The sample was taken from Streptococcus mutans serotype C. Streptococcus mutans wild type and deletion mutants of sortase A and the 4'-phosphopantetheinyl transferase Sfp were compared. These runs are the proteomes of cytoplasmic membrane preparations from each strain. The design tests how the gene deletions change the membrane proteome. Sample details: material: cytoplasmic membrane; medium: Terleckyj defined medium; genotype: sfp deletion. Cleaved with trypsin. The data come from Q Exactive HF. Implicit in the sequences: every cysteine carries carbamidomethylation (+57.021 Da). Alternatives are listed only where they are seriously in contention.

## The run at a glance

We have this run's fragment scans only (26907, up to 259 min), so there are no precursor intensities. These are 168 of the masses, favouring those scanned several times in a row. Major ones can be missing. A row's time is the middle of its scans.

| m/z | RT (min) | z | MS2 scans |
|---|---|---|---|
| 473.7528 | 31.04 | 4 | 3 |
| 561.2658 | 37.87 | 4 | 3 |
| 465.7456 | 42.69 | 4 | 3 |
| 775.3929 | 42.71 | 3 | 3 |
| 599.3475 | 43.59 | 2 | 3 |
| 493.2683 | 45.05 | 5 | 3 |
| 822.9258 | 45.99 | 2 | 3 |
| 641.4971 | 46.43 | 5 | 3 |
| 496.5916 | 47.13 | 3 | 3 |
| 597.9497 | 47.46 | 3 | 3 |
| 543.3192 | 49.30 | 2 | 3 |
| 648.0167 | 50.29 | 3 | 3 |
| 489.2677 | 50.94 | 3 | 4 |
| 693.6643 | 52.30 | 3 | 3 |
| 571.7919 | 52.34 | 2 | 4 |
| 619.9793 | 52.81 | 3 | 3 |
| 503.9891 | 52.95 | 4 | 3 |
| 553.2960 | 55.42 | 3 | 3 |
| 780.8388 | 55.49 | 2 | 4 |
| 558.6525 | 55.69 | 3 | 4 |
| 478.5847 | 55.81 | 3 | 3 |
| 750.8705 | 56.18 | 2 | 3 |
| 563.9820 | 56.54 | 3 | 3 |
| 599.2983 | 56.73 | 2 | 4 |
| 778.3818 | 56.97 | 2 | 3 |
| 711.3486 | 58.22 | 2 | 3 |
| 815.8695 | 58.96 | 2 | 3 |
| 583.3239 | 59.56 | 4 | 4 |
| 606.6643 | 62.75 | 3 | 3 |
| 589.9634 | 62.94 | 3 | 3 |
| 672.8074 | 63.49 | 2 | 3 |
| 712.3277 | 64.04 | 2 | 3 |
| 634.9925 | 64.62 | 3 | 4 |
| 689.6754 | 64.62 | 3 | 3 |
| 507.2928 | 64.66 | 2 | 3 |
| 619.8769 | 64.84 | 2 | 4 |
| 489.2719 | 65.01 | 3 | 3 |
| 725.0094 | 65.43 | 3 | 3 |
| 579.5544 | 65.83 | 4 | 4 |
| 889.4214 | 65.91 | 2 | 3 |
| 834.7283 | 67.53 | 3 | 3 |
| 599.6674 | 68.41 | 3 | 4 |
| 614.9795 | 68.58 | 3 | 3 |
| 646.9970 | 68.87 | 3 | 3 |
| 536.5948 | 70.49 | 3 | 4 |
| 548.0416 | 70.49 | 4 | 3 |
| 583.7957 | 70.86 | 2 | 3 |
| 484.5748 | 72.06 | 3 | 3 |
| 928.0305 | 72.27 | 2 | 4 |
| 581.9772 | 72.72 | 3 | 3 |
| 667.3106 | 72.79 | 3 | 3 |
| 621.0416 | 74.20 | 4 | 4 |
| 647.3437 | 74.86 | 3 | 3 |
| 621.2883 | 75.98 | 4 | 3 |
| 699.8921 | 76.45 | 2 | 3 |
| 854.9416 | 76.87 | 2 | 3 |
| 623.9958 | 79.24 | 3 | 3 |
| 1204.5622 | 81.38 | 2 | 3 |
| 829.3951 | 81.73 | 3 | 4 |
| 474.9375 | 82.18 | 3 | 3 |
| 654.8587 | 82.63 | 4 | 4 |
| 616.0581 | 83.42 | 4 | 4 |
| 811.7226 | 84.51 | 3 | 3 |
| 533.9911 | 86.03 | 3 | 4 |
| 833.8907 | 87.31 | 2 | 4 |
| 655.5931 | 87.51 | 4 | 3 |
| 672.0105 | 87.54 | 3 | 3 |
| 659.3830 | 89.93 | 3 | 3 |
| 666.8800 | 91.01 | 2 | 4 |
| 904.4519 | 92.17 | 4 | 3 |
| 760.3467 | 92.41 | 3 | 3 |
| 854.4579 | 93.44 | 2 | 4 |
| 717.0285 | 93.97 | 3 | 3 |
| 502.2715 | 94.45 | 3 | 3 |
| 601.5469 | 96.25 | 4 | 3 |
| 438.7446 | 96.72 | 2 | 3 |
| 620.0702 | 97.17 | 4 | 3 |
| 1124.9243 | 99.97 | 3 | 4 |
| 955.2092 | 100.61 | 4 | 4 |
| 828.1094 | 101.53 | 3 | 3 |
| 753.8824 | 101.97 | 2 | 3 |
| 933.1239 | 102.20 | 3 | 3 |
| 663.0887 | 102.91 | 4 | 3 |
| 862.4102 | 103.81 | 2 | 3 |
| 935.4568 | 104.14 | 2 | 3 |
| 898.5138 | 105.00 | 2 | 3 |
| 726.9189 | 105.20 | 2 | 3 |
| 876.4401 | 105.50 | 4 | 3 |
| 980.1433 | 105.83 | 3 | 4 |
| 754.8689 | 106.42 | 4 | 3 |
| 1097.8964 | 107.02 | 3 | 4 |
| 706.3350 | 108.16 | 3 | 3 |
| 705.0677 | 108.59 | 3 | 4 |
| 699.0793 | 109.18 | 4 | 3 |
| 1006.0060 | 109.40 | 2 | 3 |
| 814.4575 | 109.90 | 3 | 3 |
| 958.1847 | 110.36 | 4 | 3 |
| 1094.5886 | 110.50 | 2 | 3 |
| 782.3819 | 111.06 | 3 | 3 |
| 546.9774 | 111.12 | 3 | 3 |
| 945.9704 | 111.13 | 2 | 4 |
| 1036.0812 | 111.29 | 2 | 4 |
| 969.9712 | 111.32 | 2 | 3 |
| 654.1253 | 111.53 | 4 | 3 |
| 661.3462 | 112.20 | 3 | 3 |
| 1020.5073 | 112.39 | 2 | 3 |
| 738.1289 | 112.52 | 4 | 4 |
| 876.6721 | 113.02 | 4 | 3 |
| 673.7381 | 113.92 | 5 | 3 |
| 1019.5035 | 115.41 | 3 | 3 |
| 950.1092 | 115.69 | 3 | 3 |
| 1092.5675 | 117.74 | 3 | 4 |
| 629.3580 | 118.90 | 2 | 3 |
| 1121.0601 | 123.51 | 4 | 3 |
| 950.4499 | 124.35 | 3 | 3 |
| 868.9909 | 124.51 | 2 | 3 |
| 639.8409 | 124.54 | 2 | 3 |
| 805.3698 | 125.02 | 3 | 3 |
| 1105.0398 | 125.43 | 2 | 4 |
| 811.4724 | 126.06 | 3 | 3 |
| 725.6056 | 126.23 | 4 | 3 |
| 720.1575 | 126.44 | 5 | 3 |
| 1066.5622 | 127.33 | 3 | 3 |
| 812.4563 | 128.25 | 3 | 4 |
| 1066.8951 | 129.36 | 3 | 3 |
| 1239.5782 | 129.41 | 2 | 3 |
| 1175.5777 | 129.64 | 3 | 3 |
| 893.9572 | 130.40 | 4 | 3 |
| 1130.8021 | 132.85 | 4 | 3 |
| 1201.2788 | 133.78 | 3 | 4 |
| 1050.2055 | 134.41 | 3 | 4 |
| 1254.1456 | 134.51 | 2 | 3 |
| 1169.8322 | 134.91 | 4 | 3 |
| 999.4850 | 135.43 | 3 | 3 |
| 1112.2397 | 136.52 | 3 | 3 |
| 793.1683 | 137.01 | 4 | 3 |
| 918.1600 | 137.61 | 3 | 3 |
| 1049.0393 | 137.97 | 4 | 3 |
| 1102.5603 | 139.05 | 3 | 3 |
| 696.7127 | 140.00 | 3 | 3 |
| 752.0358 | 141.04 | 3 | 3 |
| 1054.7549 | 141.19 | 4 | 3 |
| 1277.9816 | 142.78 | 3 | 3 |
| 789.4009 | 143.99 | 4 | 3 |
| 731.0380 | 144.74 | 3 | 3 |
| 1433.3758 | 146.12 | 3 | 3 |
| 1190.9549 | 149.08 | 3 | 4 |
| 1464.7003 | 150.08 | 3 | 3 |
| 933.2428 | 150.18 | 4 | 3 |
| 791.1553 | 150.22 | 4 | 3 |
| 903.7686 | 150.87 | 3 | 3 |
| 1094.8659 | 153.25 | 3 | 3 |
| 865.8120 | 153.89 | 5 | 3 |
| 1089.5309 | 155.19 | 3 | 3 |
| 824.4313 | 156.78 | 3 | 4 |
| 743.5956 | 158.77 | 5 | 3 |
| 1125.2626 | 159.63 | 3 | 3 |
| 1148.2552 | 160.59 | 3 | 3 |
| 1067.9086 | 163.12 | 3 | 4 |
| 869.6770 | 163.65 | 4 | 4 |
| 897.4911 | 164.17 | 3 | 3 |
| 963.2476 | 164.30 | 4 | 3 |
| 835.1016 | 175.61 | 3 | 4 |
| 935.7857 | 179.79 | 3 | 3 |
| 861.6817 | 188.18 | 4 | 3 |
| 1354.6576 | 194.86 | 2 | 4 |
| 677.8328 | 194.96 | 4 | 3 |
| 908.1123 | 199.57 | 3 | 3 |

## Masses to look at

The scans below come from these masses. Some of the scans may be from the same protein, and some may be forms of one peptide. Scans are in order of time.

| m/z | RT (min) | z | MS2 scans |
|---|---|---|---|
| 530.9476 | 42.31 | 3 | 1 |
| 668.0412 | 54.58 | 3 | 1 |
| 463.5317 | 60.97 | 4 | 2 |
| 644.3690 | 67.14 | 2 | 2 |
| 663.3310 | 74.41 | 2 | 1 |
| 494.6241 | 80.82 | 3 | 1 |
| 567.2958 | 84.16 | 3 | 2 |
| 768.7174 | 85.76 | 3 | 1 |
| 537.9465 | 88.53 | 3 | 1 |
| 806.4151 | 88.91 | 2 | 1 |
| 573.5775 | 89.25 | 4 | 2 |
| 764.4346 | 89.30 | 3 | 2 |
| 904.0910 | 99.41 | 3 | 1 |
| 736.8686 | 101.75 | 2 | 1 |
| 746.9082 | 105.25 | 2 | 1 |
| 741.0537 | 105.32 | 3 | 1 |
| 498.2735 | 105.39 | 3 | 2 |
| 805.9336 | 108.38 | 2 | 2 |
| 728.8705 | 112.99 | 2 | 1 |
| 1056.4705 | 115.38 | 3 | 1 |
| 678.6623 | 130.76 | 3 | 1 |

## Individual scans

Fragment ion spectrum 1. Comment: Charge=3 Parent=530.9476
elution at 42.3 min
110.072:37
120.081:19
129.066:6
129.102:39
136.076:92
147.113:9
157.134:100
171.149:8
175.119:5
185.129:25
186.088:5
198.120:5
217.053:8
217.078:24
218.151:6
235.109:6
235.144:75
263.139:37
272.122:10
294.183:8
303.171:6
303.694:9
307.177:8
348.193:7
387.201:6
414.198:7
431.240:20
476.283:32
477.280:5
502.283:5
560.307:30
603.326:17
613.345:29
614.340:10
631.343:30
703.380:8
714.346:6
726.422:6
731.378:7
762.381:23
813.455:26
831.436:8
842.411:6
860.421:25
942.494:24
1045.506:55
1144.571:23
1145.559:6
What each peak is: 147.113 -> y1 +K, 294.183 -> y2 +F, 431.240 -> y3 +H, 502.283 -> y4 +A, 603.326 -> y5 +T, 731.378 -> y6 +Q, 860.421 -> y7 +E, 1045.506 -> y9 +GQ, 1144.571 -> y10 +V, 185.129 -> b2 +AI, 348.193 -> b3 +Y, 129.102 -> y1-H2O, 842.411 -> y7-H2O, 157.134 -> a2, 186.088 -> int. GQ, 235.144 -> int. YV-CO, 263.139 -> int. YV, 414.198 -> int. VGQE, 110.072 -> immonium H, 120.081 -> immonium F, 136.076 -> immonium Y
Assignment: AIYVVGQEQTAHFK
Confidence in the match: 99%
Also possible: none close
Source protein: Arginine--tRNA ligase (argS, Q8DRW2)

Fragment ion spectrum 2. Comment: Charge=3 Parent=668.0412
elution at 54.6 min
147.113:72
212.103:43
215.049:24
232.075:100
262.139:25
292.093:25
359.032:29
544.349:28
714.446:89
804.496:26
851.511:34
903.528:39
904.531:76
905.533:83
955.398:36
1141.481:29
What each peak is: 147.113 -> y1 +K, 544.349 -> y6, 714.446 -> y8 +AV, 851.511 -> y9 +H, 212.103 -> b2 +NP, 905.533 -> y10-NH3
Assignment: NPDLVNKEAVAHAVGVGAIK
Confidence in the match: 90%
Also possible: none close
Source protein: Arginine--tRNA ligase (argS, Q8DRW2)

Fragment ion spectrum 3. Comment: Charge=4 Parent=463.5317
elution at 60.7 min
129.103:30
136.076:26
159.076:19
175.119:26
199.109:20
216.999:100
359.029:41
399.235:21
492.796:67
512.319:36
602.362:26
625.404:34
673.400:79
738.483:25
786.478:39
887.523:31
What each peak is: 175.119 -> y1 +R, 602.362 -> y5, 673.400 -> y6 +A, 786.478 -> y7 +I, 887.523 -> y8 +T, 492.796 -> y9^2 +P, 399.235 -> b4, 512.319 -> b5 +I, 625.404 -> b6 +L, 738.483 -> b7 +L, 199.109 -> int. PT
Assignment: KGNVILLEPTIAEAVKR
Confidence in the match: 99%
Also possible: none close
Source protein: Arginine--tRNA ligase (argS, Q8DRW2)

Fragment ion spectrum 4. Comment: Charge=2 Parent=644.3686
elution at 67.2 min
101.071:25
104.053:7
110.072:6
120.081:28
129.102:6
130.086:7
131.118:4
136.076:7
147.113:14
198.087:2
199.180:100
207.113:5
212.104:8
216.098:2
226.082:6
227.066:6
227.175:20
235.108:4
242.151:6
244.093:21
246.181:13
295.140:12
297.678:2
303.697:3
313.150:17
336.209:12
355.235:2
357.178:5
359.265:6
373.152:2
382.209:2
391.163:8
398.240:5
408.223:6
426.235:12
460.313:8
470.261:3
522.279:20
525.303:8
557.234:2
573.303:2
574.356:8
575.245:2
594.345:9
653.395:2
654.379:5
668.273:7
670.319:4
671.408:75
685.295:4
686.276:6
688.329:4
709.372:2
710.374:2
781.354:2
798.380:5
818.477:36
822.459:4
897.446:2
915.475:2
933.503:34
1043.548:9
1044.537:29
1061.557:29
What each peak is: 147.113 -> y1 +K, 246.181 -> y2 +V, 359.265 -> y3 +I, 460.313 -> y4 +T, 574.356 -> y5 +N, 671.408 -> y6 +P, 336.209 -> y6^2, 818.477 -> y7 +F, 933.503 -> y8 +D, 1061.557 -> y9 +Q, 227.175 -> b2 +LI, 355.235 -> b3 +Q, 470.261 -> b4 +D, 129.102 -> y1-H2O, 130.086 -> y1-NH3, 653.395 -> y6-H2O, 654.379 -> y6-NH3, 1043.548 -> y9-H2O, 1044.537 -> y9-NH3, 522.279 -> y9-H2O^2, 199.180 -> a2, 198.087 -> int. NT-H2O, 212.104 -> int. PN, 216.098 -> int. NT, 242.151 -> int. IQ, 244.093 -> int. QD, 295.140 -> int. PNT-H2O, 313.150 -> int. PNT, 357.178 -> int. IQD, 391.163 -> int. QDF, 426.235 -> int. PNTI, 525.303 -> int. PNTIV, 101.071 -> immonium Q, 120.081 -> immonium F
Assignment: LIQDFPNTIVK
Confidence in the match: 99%
Also possible: none close
Source protein: a variant or close relative of Arginine--tRNA ligase (argS, Q8DRW2)

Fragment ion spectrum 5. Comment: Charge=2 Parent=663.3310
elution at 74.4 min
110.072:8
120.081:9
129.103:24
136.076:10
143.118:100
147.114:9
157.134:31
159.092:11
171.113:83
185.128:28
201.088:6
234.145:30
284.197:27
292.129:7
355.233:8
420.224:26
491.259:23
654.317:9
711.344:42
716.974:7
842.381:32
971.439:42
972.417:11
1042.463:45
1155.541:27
What each peak is: 147.114 -> y1 +K, 234.145 -> y2 +S, 420.224 -> y3 +W, 491.259 -> y4 +A, 654.317 -> y5 +Y, 711.344 -> y6 +G, 842.381 -> y7 +M, 971.439 -> y8 +E, 1042.463 -> y9 +A, 1155.541 -> y10 +L, 171.113 -> b2 +AV, 284.197 -> b3 +L, 355.233 -> b4 +A, 129.103 -> y1-H2O, 143.118 -> a2, 157.134 -> int. LA-CO, 185.128 -> int. LA, 201.088 -> int. AE, 292.129 -> int. GYA, 136.076 -> immonium Y, 159.092 -> immonium W
Assignment: AVLAEMGYAWSK
Confidence in the match: 99%
Also possible: none close
Source protein: Arginine--tRNA ligase (argS, Q8DRW2)

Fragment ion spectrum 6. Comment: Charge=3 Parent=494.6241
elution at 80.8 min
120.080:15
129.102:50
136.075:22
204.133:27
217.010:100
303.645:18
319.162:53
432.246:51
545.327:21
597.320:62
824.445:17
What each peak is: 204.133 -> y2 +GK, 319.162 -> y3 +D, 432.246 -> y4 +L, 545.327 -> y5 +I, 597.320 -> b5, 824.445 -> b7 +IN, 129.102 -> y1-H2O
Assignment: KPEELINIILDGK
Confidence in the match: 99%
Also possible: none close
Source protein: IIABC fructose/xylitol-PTS (fxpC, Q8KWT9)

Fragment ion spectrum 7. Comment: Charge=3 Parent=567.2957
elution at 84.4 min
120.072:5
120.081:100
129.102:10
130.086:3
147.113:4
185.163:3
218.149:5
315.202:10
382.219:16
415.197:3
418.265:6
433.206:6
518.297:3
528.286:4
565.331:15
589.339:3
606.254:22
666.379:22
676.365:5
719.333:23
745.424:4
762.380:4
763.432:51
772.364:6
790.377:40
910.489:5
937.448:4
What each peak is: 147.113 -> y1 +K, 218.149 -> y2 +A, 418.265 -> y4 +SL, 565.331 -> y5 +F, 666.379 -> y6 +T, 763.432 -> y7 +P, 382.219 -> y7^2, 910.489 -> y8 +F, 606.254 -> b6, 719.333 -> b7 +L, 790.377 -> b8 +A, 937.448 -> b9 +F, 129.102 -> y1-H2O, 130.086 -> y1-NH3, 745.424 -> y7-H2O, 772.364 -> b8-H2O, 762.380 -> a8, 433.206 -> int. PTFS, 120.081 -> immonium F
Assignment: KSSMGDLAFPTFSLAK
Confidence in the match: 99%
Also possible: none close
Source protein: Arginine--tRNA ligase (argS, Q8DRW2)

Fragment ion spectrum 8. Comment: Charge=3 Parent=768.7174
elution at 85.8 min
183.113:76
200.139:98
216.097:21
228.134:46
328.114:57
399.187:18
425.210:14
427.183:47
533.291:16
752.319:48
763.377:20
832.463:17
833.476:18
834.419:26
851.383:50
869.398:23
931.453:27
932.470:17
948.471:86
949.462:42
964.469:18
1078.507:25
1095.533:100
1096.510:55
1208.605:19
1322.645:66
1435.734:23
What each peak is: 533.291 -> y4, 763.377 -> y6 +TE, 834.419 -> y7 +A, 948.471 -> y8 +N, 1095.533 -> y9 +F, 1208.605 -> y10 +L, 1322.645 -> y11 +N, 1435.734 -> y12 +I, 931.453 -> y16^2, 228.134 -> b2 +QV, 869.398 -> b8, 1096.510 -> b10 +IN, 425.210 -> b4-H2O, 752.319 -> b7-H2O, 851.383 -> b8-H2O, 964.469 -> b9-H2O, 1078.507 -> b10-H2O, 200.139 -> a2, 216.097 -> int. TN, 328.114 -> int. PDD, 427.183 -> int. PDDV
Assignment: QVTNPDDVINLFNATEEEKK
Confidence in the match: 99%
Also possible: none close
Source protein: IIABC fructose/xylitol-PTS (fxpC, Q8KWT9)

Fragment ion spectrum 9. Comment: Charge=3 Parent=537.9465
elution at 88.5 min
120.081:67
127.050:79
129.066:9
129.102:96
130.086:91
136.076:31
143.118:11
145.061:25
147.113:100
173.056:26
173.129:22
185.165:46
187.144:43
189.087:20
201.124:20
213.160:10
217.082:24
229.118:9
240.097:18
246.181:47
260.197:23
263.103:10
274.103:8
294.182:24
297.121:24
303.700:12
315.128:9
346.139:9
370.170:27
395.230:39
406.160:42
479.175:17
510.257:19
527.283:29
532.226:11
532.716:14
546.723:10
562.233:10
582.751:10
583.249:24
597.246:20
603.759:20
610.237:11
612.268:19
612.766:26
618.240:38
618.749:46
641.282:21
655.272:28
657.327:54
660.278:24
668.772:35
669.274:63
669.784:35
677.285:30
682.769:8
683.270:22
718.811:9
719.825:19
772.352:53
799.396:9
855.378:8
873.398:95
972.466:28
What each peak is: 147.113 -> y1 +K, 294.182 -> y2 +F, 395.230 -> y3 +T, 510.257 -> y4 +D, 657.327 -> y5 +F, 772.352 -> y6 +D, 873.398 -> y7 +T, 972.466 -> y8 +V, 213.160 -> b2 +LV, 527.283 -> b5 +EQG, 129.102 -> y1-H2O, 130.086 -> y1-NH3, 185.165 -> a2, 297.121 -> int. EQG-H2O, 315.128 -> int. EQG, 479.175 -> int. TDFD, 120.081 -> immonium F
Assignment: LVEQGIVTDFDTFK
Confidence in the match: 99%
Also possible: none close
Source protein: IIABC fructose/xylitol-PTS (fxpC, Q8KWT9)

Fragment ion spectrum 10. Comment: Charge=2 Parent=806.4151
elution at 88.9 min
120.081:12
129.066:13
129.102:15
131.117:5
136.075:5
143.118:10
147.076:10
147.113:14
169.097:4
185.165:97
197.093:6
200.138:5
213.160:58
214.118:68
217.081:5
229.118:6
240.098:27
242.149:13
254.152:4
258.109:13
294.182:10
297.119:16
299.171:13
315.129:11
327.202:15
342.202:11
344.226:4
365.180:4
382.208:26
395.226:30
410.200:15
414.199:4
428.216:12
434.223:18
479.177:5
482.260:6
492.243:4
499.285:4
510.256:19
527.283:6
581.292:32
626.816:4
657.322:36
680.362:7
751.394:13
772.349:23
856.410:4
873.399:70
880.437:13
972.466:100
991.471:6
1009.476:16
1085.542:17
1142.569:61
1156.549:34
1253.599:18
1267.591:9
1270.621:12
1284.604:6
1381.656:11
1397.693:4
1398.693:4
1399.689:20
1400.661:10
Same neutral mass as scan 9, at another charge and at about the same time. The peaks in common include scan 9's y1, y2, y3, y4, y5, y6, y7 and y8.
What each peak is: 147.113 -> y1 +K, 294.182 -> y2 +F, 395.226 -> y3 +T, 510.256 -> y4 +D, 657.322 -> y5 +F, 772.349 -> y6 +D, 873.399 -> y7 +T, 972.466 -> y8 +V, 1085.542 -> y9 +I, 1142.569 -> y10 +G, 1270.621 -> y11 +Q, 213.160 -> b2 +LV, 342.202 -> b3 +E, 527.283 -> b5 +QG, 129.102 -> y1-H2O, 492.243 -> y4-H2O, 1253.599 -> y11-NH3, 626.816 -> y11-H2O^2, 1381.656 -> y12-H2O, 185.165 -> a2, 499.285 -> a5, 217.081 -> int. TD, 229.118 -> int. VE, 240.098 -> int. EQ-H2O, 258.109 -> int. EQ, 297.119 -> int. EQG-H2O, 299.171 -> int. QGI, 315.129 -> int. EQG, 414.199 -> int. VEQG, 428.216 -> int. EQGI, 479.177 -> int. TDFD, 120.081 -> immonium F
Assignment: LVEQGIVTDFDTFK
Confidence in the match: 99%
Also possible: none close
Source protein: IIABC fructose/xylitol-PTS (fxpC, Q8KWT9)
Probable second peptide in the scan: VNLQFEEAVFGTEK, charge 2, m/z 805.91; its peaks: 214.118 -> b2, 327.202 -> b3, 434.223 -> y4, 581.292 -> y5, 680.362 -> y6, 751.394 -> y7, 880.437 -> y8, 1009.476 -> y9, 1156.549 -> y10, 1284.604 -> y11, 1397.693 -> y12

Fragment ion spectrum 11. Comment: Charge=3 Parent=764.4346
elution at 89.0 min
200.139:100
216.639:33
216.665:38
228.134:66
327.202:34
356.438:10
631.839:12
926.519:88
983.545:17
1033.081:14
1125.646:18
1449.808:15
What each peak is: 926.519 -> y8, 1125.646 -> y10 +AK, 228.134 -> b2 +NI, 327.202 -> b3 +V, 200.139 -> a2
Assignment: NIVIDLSSPNIAKPFSIGHLR
Confidence in the match: 90%
Also possible: none close
Source protein: Arginine--tRNA ligase (argS, Q8DRW2)

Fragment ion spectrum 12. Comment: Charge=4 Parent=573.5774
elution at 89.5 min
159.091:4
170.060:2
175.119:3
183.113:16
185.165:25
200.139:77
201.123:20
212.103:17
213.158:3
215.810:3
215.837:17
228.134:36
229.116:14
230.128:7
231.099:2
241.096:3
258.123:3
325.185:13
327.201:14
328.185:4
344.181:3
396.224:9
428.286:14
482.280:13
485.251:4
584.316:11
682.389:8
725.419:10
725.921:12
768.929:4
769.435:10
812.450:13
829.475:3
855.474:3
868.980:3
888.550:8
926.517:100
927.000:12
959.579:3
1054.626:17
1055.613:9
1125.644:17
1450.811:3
Same neutral mass as scan 11, in a different charge state and at about the same time. Recurring here: scan 11's b2, b3, y8 and y10.
What each peak is: 175.119 -> y1 +R, 482.280 -> y4 +GHL, 682.389 -> y6 +SI, 829.475 -> y7 +F, 926.517 -> y8 +P, 1054.626 -> y9 +K, 1125.644 -> y10 +A, 725.419 -> y13^2 +PNI, 768.929 -> y14^2 +S, 812.450 -> y15^2 +S, 868.980 -> y16^2 +L, 228.134 -> b2 +NI, 327.201 -> b3 +V, 200.139 -> a2, 183.113 -> int. LS-H2O, 185.165 -> int. IV-CO, 201.123 -> int. LS, 212.103 -> int. PN, 213.158 -> int. IV, 229.116 -> int. ID, 325.185 -> int. PNI, 328.185 -> int. VID, 396.224 -> int. PNIA, 725.921 -> y13^2+i
Assignment: NIVIDLSSPNIAKPFSIGHLR
Confidence in the match: 99%
Also possible: none close
Source protein: Arginine--tRNA ligase (argS, Q8DRW2)

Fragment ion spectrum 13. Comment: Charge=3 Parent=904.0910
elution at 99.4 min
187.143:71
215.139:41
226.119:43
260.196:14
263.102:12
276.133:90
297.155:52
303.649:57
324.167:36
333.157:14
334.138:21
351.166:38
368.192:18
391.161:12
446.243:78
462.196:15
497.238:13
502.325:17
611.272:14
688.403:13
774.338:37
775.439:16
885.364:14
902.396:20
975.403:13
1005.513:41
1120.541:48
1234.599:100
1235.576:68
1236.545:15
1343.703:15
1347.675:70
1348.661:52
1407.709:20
What each peak is: 260.196 -> y2 +IK, 187.143 -> y3^2 +I, 502.325 -> y4 +E, 688.403 -> y5 +W, 775.439 -> y6 +S, 1005.513 -> y8 +TE, 1120.541 -> y9 +D, 1234.599 -> y10 +N, 1347.675 -> y11 +L, 334.138 -> b3 +AN[+0.9840]F, 462.196 -> b4 +Q, 297.155 -> int. PQA, 368.192 -> int. PQAA, 391.161 -> int. N[+0.9840]FQ, 611.272 -> int. PQAAEN
Assignment: AN[+0.9840]FQPQAAENYQLNDTESWEIIK
Confidence in the match: 75%
Also possible: ANFQ[+0.9840]PQAAENYQLNDTESWEIIK 5%
Source protein: a variant or close relative of Arginine--tRNA ligase (argS, Q8DRW2)

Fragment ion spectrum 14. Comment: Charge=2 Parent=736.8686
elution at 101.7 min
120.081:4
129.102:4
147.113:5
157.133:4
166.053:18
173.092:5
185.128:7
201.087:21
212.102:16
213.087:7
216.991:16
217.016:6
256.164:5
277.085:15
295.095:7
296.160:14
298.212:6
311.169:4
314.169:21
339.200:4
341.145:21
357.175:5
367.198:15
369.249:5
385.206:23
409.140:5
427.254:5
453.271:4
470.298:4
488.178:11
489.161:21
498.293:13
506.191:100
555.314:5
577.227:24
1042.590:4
What each peak is: 166.053 -> y1 +M[+15.9949], 295.095 -> y2 +E, 409.140 -> y3 +N, 506.191 -> y4 +P, 577.227 -> y5 +A, 201.087 -> b2 +EA, 314.169 -> b3 +L, 385.206 -> b4 +A, 498.293 -> b5 +L, 277.085 -> y2-H2O, 488.178 -> y4-H2O, 489.161 -> y4-NH3, 296.160 -> b3-H2O, 367.198 -> b4-H2O, 173.092 -> a2, 470.298 -> a5, 157.133 -> int. AL-CO, 185.128 -> int. AL, 212.102 -> int. PN, 256.164 -> int. ALA, 298.212 -> int. LAL, 341.145 -> int. PNE, 357.175 -> int. GVEA, 369.249 -> int. ALAL
Assignment: EALALLGVEAPNEM[+15.9949]
Confidence in the match: 99%
Also possible: none close
Source protein: Arginine--tRNA ligase (argS, Q8DRW2)

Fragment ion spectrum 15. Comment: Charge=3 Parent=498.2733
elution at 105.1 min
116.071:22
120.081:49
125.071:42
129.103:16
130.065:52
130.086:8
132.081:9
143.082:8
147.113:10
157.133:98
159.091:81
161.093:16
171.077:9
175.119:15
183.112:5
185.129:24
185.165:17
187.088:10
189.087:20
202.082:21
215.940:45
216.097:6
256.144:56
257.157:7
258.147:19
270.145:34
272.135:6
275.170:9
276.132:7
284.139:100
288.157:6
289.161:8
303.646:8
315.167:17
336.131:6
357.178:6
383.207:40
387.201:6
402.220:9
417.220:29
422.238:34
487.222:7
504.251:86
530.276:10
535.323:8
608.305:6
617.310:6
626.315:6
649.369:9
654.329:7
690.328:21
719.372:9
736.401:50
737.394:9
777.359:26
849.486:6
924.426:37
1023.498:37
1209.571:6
What each peak is: 147.113 -> y1 +K, 275.170 -> y2 +Q, 422.238 -> y3 +F, 535.323 -> y4 +I, 649.369 -> y5 +N, 736.401 -> y6 +S, 849.486 -> y7 +L, 189.087 -> b2 +ST, 288.157 -> b3 +V, 129.103 -> y1-H2O, 130.086 -> y1-NH3, 258.147 -> y2-NH3, 719.372 -> y6-NH3, 171.077 -> b2-H2O, 270.145 -> b3-H2O, 626.315 -> b7-H2O, 161.093 -> a2, 315.167 -> int. LSN, 357.178 -> int. IGDA, 120.081 -> immonium F
Assignment: STVIGDALSNIFQK
Confidence in the match: 99%
Also possible: none close
Source protein: Arginine--tRNA ligase (argS, Q8DRW2)

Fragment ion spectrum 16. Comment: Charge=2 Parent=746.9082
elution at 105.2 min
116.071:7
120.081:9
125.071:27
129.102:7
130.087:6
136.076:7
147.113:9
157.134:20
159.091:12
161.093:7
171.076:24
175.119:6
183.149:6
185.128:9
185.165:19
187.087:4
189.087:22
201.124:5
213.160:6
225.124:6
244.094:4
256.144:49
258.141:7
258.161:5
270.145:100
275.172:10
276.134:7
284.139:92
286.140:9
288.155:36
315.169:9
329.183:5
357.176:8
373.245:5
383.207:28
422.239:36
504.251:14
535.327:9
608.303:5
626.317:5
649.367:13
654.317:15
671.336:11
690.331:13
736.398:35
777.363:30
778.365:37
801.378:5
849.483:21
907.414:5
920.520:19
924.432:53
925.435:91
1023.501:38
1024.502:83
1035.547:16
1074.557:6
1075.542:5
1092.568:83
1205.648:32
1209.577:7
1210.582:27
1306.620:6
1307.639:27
The same neutral mass as scan 15, at another charge and at about the same time. Shared peaks include that scan's b3, y1, y2, y3, y4, y5, y6 and y7.
What each peak is: 147.113 -> y1 +K, 275.172 -> y2 +Q, 422.239 -> y3 +F, 535.327 -> y4 +I, 649.367 -> y5 +N, 736.398 -> y6 +S, 849.483 -> y7 +L, 920.520 -> y8 +A, 1035.547 -> y9 +D, 1092.568 -> y10 +G, 1205.648 -> y11 +I, 189.087 -> b2 +ST, 288.155 -> b3 +V, 129.102 -> y1-H2O, 130.087 -> y1-NH3, 1074.557 -> y10-H2O, 1075.542 -> y10-NH3, 171.076 -> b2-H2O, 270.145 -> b3-H2O, 626.317 -> b7-H2O, 161.093 -> a2, 244.094 -> int. GDA, 286.140 -> int. IGD, 315.169 -> int. LSN, 357.176 -> int. IGDA, 120.081 -> immonium F
Assignment: STVIGDALSNIFQK
Confidence in the match: 90%
Also possible: none close
Source protein: Arginine--tRNA ligase (argS, Q8DRW2)
Probable second peptide in the scan: AIPWVFSWSQNR, charge 2, m/z 745.88; its peaks: 175.119 -> y1, 185.128 -> b2, 504.251 -> y4, 690.331 -> y5, 777.363 -> y6, 924.432 -> y7, 1023.501 -> y8, 1209.577 -> y9

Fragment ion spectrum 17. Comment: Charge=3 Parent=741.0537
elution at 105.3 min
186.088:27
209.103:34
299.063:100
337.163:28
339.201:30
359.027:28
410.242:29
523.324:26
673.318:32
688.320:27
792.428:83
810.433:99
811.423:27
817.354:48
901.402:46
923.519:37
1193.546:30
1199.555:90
What each peak is: 673.318 -> y5, 337.163 -> y5^2, 901.402 -> y7 +NN, 1199.555 -> y10 +GQI, 410.242 -> b4, 523.324 -> b5 +I, 810.433 -> b8 +ASE, 923.519 -> b9 +L, 792.428 -> b8-H2O, 186.088 -> int. GQ, 339.201 -> int. PQI
Assignment: APQIIASELVGQINNSYFEK
Confidence in the match: 90%
Also possible: none close
Source protein: Arginine--tRNA ligase (argS, Q8DRW2)

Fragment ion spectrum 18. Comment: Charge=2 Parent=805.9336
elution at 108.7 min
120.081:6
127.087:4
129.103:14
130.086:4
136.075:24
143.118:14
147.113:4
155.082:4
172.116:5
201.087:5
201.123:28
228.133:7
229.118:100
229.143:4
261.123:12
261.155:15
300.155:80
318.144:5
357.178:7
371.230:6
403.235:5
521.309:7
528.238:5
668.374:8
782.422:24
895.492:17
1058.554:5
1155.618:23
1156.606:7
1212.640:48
What each peak is: 147.113 -> y1 +K, 261.155 -> y2 +N, 521.309 -> y4 +FL, 668.374 -> y5 +F, 782.422 -> y6 +N, 1058.554 -> y8 +YI, 1155.618 -> y9 +P, 1212.640 -> y10 +G, 229.118 -> b2 +VE, 300.155 -> b3 +A, 129.103 -> y1-H2O, 130.086 -> y1-NH3, 201.123 -> a2, 127.087 -> int. GP-CO, 155.082 -> int. GP, 201.087 -> int. EA, 228.133 -> int. IN, 261.123 -> int. PY, 318.144 -> int. GPY, 357.178 -> int. EAVG, 120.081 -> immonium F, 136.075 -> immonium Y
Assignment: VEAVGPYINFFLNK
Confidence in the match: 99%
Also possible: none close
Source protein: Arginine--tRNA ligase (argS, Q8DRW2)

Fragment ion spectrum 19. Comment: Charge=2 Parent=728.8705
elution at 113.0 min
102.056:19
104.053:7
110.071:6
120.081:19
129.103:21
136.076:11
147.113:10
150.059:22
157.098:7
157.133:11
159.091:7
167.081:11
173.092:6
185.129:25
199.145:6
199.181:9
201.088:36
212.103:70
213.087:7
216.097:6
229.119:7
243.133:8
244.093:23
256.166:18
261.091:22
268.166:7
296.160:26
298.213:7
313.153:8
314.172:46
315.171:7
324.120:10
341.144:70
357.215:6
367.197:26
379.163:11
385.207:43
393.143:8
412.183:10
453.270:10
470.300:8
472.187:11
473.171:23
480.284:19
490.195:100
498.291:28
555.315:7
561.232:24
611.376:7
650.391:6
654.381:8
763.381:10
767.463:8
Compared with scan 14, the neutral mass is about 16.00 Da lighter. The peaks in common include scan 14's b2, b3, b4 and b5. Shifted by that mass: that scan's y1 to 150.059, y3 to 393.143, y4 to 490.195, y5 to 561.232.
What each peak is: 150.059 -> y1 +M, 393.143 -> y3 +NE, 490.195 -> y4 +P, 561.232 -> y5 +A, 201.088 -> b2 +EA, 314.172 -> b3 +L, 385.207 -> b4 +A, 498.291 -> b5 +L, 611.376 -> b6 +L, 767.463 -> b8 +GV, 261.091 -> y2-H2O, 472.187 -> y4-H2O, 473.171 -> y4-NH3, 296.160 -> b3-H2O, 367.197 -> b4-H2O, 480.284 -> b5-H2O, 650.391 -> b7-H2O, 102.056 -> a1, 173.092 -> a2, 357.215 -> a4, 470.300 -> a5, 129.103 -> int. GV-CO, 157.098 -> int. GV, 157.133 -> int. AL-CO, 185.129 -> int. AL, 212.103 -> int. PN, 216.097 -> int. NE-CO, 229.119 -> int. VE, 244.093 -> int. NE, 256.166 -> int. ALA, 298.213 -> int. LAL, 341.144 -> int. PNE, 412.183 -> int. EAPN, 104.053 -> immonium M
Assignment: EALALLGVEAPNEM
Confidence in the match: 99%
Also possible: none close
Source protein: Arginine--tRNA ligase (argS, Q8DRW2)

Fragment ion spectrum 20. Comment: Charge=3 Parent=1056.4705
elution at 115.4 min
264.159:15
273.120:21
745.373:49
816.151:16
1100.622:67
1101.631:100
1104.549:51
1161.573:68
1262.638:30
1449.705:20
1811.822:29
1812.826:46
What each peak is: 745.373 -> y6, 1104.549 -> y9 +PYV, 1161.573 -> y10 +G, 1262.638 -> y11 +T, 1811.822 -> y16, 273.120 -> b3 +TNG, 1812.826 -> y16+i
Assignment: TNGYDFDLEAMVSFEGETGPYVQYAHAR
Confidence in the match: 60%
Also possible: none close
Source protein: Arginine--tRNA ligase (argS, Q8DRW2), if the peptide is right

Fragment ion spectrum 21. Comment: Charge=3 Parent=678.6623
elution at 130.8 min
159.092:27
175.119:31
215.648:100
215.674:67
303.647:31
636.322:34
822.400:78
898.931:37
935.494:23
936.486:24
What each peak is: 175.119 -> y1 +R, 636.322 -> y4 +QWF, 822.400 -> y5 +W, 935.494 -> y6 +L, 159.092 -> immonium W
Assignment: LENNDEEALALWQWFR
Confidence in the match: 90%
Also possible: none close
Source protein: Arginine--tRNA ligase (argS, Q8DRW2)

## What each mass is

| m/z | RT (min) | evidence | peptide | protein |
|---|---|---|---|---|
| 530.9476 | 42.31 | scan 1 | AIYVVGQEQTAHFK | argS |
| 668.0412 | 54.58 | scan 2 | NPDLVNKEAVAHAVGVGAIK | argS |
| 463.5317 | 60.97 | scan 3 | KGNVILLEPTIAEAVKR | argS |
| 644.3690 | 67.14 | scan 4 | LIQDFPNTIVK | a variant or close relative of argS |
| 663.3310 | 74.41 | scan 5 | AVLAEMGYAWSK | argS |
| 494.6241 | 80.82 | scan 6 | KPEELINIILDGK | fxpC |
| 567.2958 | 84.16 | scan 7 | KSSMGDLAFPTFSLAK | argS |
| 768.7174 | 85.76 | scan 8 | QVTNPDDVINLFNATEEEKK | fxpC |
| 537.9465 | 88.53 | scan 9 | LVEQGIVTDFDTFK | fxpC |
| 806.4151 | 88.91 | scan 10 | LVEQGIVTDFDTFK | fxpC |
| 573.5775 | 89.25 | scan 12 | NIVIDLSSPNIAKPFSIGHLR | argS |
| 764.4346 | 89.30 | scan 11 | NIVIDLSSPNIAKPFSIGHLR | argS |
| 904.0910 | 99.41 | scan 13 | AN[+0.9840]FQPQAAENYQLNDTESWEIIK (uncertain) | a variant or close relative of argS |
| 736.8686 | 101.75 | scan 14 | EALALLGVEAPNEM[+15.9949] | argS |
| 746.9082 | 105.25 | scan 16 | STVIGDALSNIFQK | argS |
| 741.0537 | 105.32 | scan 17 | APQIIASELVGQINNSYFEK | argS |
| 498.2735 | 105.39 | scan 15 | STVIGDALSNIFQK | argS |
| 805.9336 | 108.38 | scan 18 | VEAVGPYINFFLNK | argS |
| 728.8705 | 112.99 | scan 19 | EALALLGVEAPNEM | argS |
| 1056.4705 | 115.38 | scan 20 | TNGYDFDLEAMVSFEGETGPYVQYAHAR (uncertain) | argS, if the peptide is right |
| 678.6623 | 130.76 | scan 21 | LENNDEEALALWQWFR | argS |

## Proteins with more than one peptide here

- Scans 1, 2, 3, 4, 5, 7, 11, 12, 13, 14, 15, 16, 17, 18, 19 and 21: 13 peptides of Arginine--tRNA ligase (argS, Q8DRW2) or of its close relatives. Scan 20 may belong here too.
- Scans 6, 8, 9 and 10: 3 peptides of IIABC fructose/xylitol-PTS (fxpC, Q8KWT9). These scans cover residues 32-45, 135-154 and 254-266 of its 655 residues.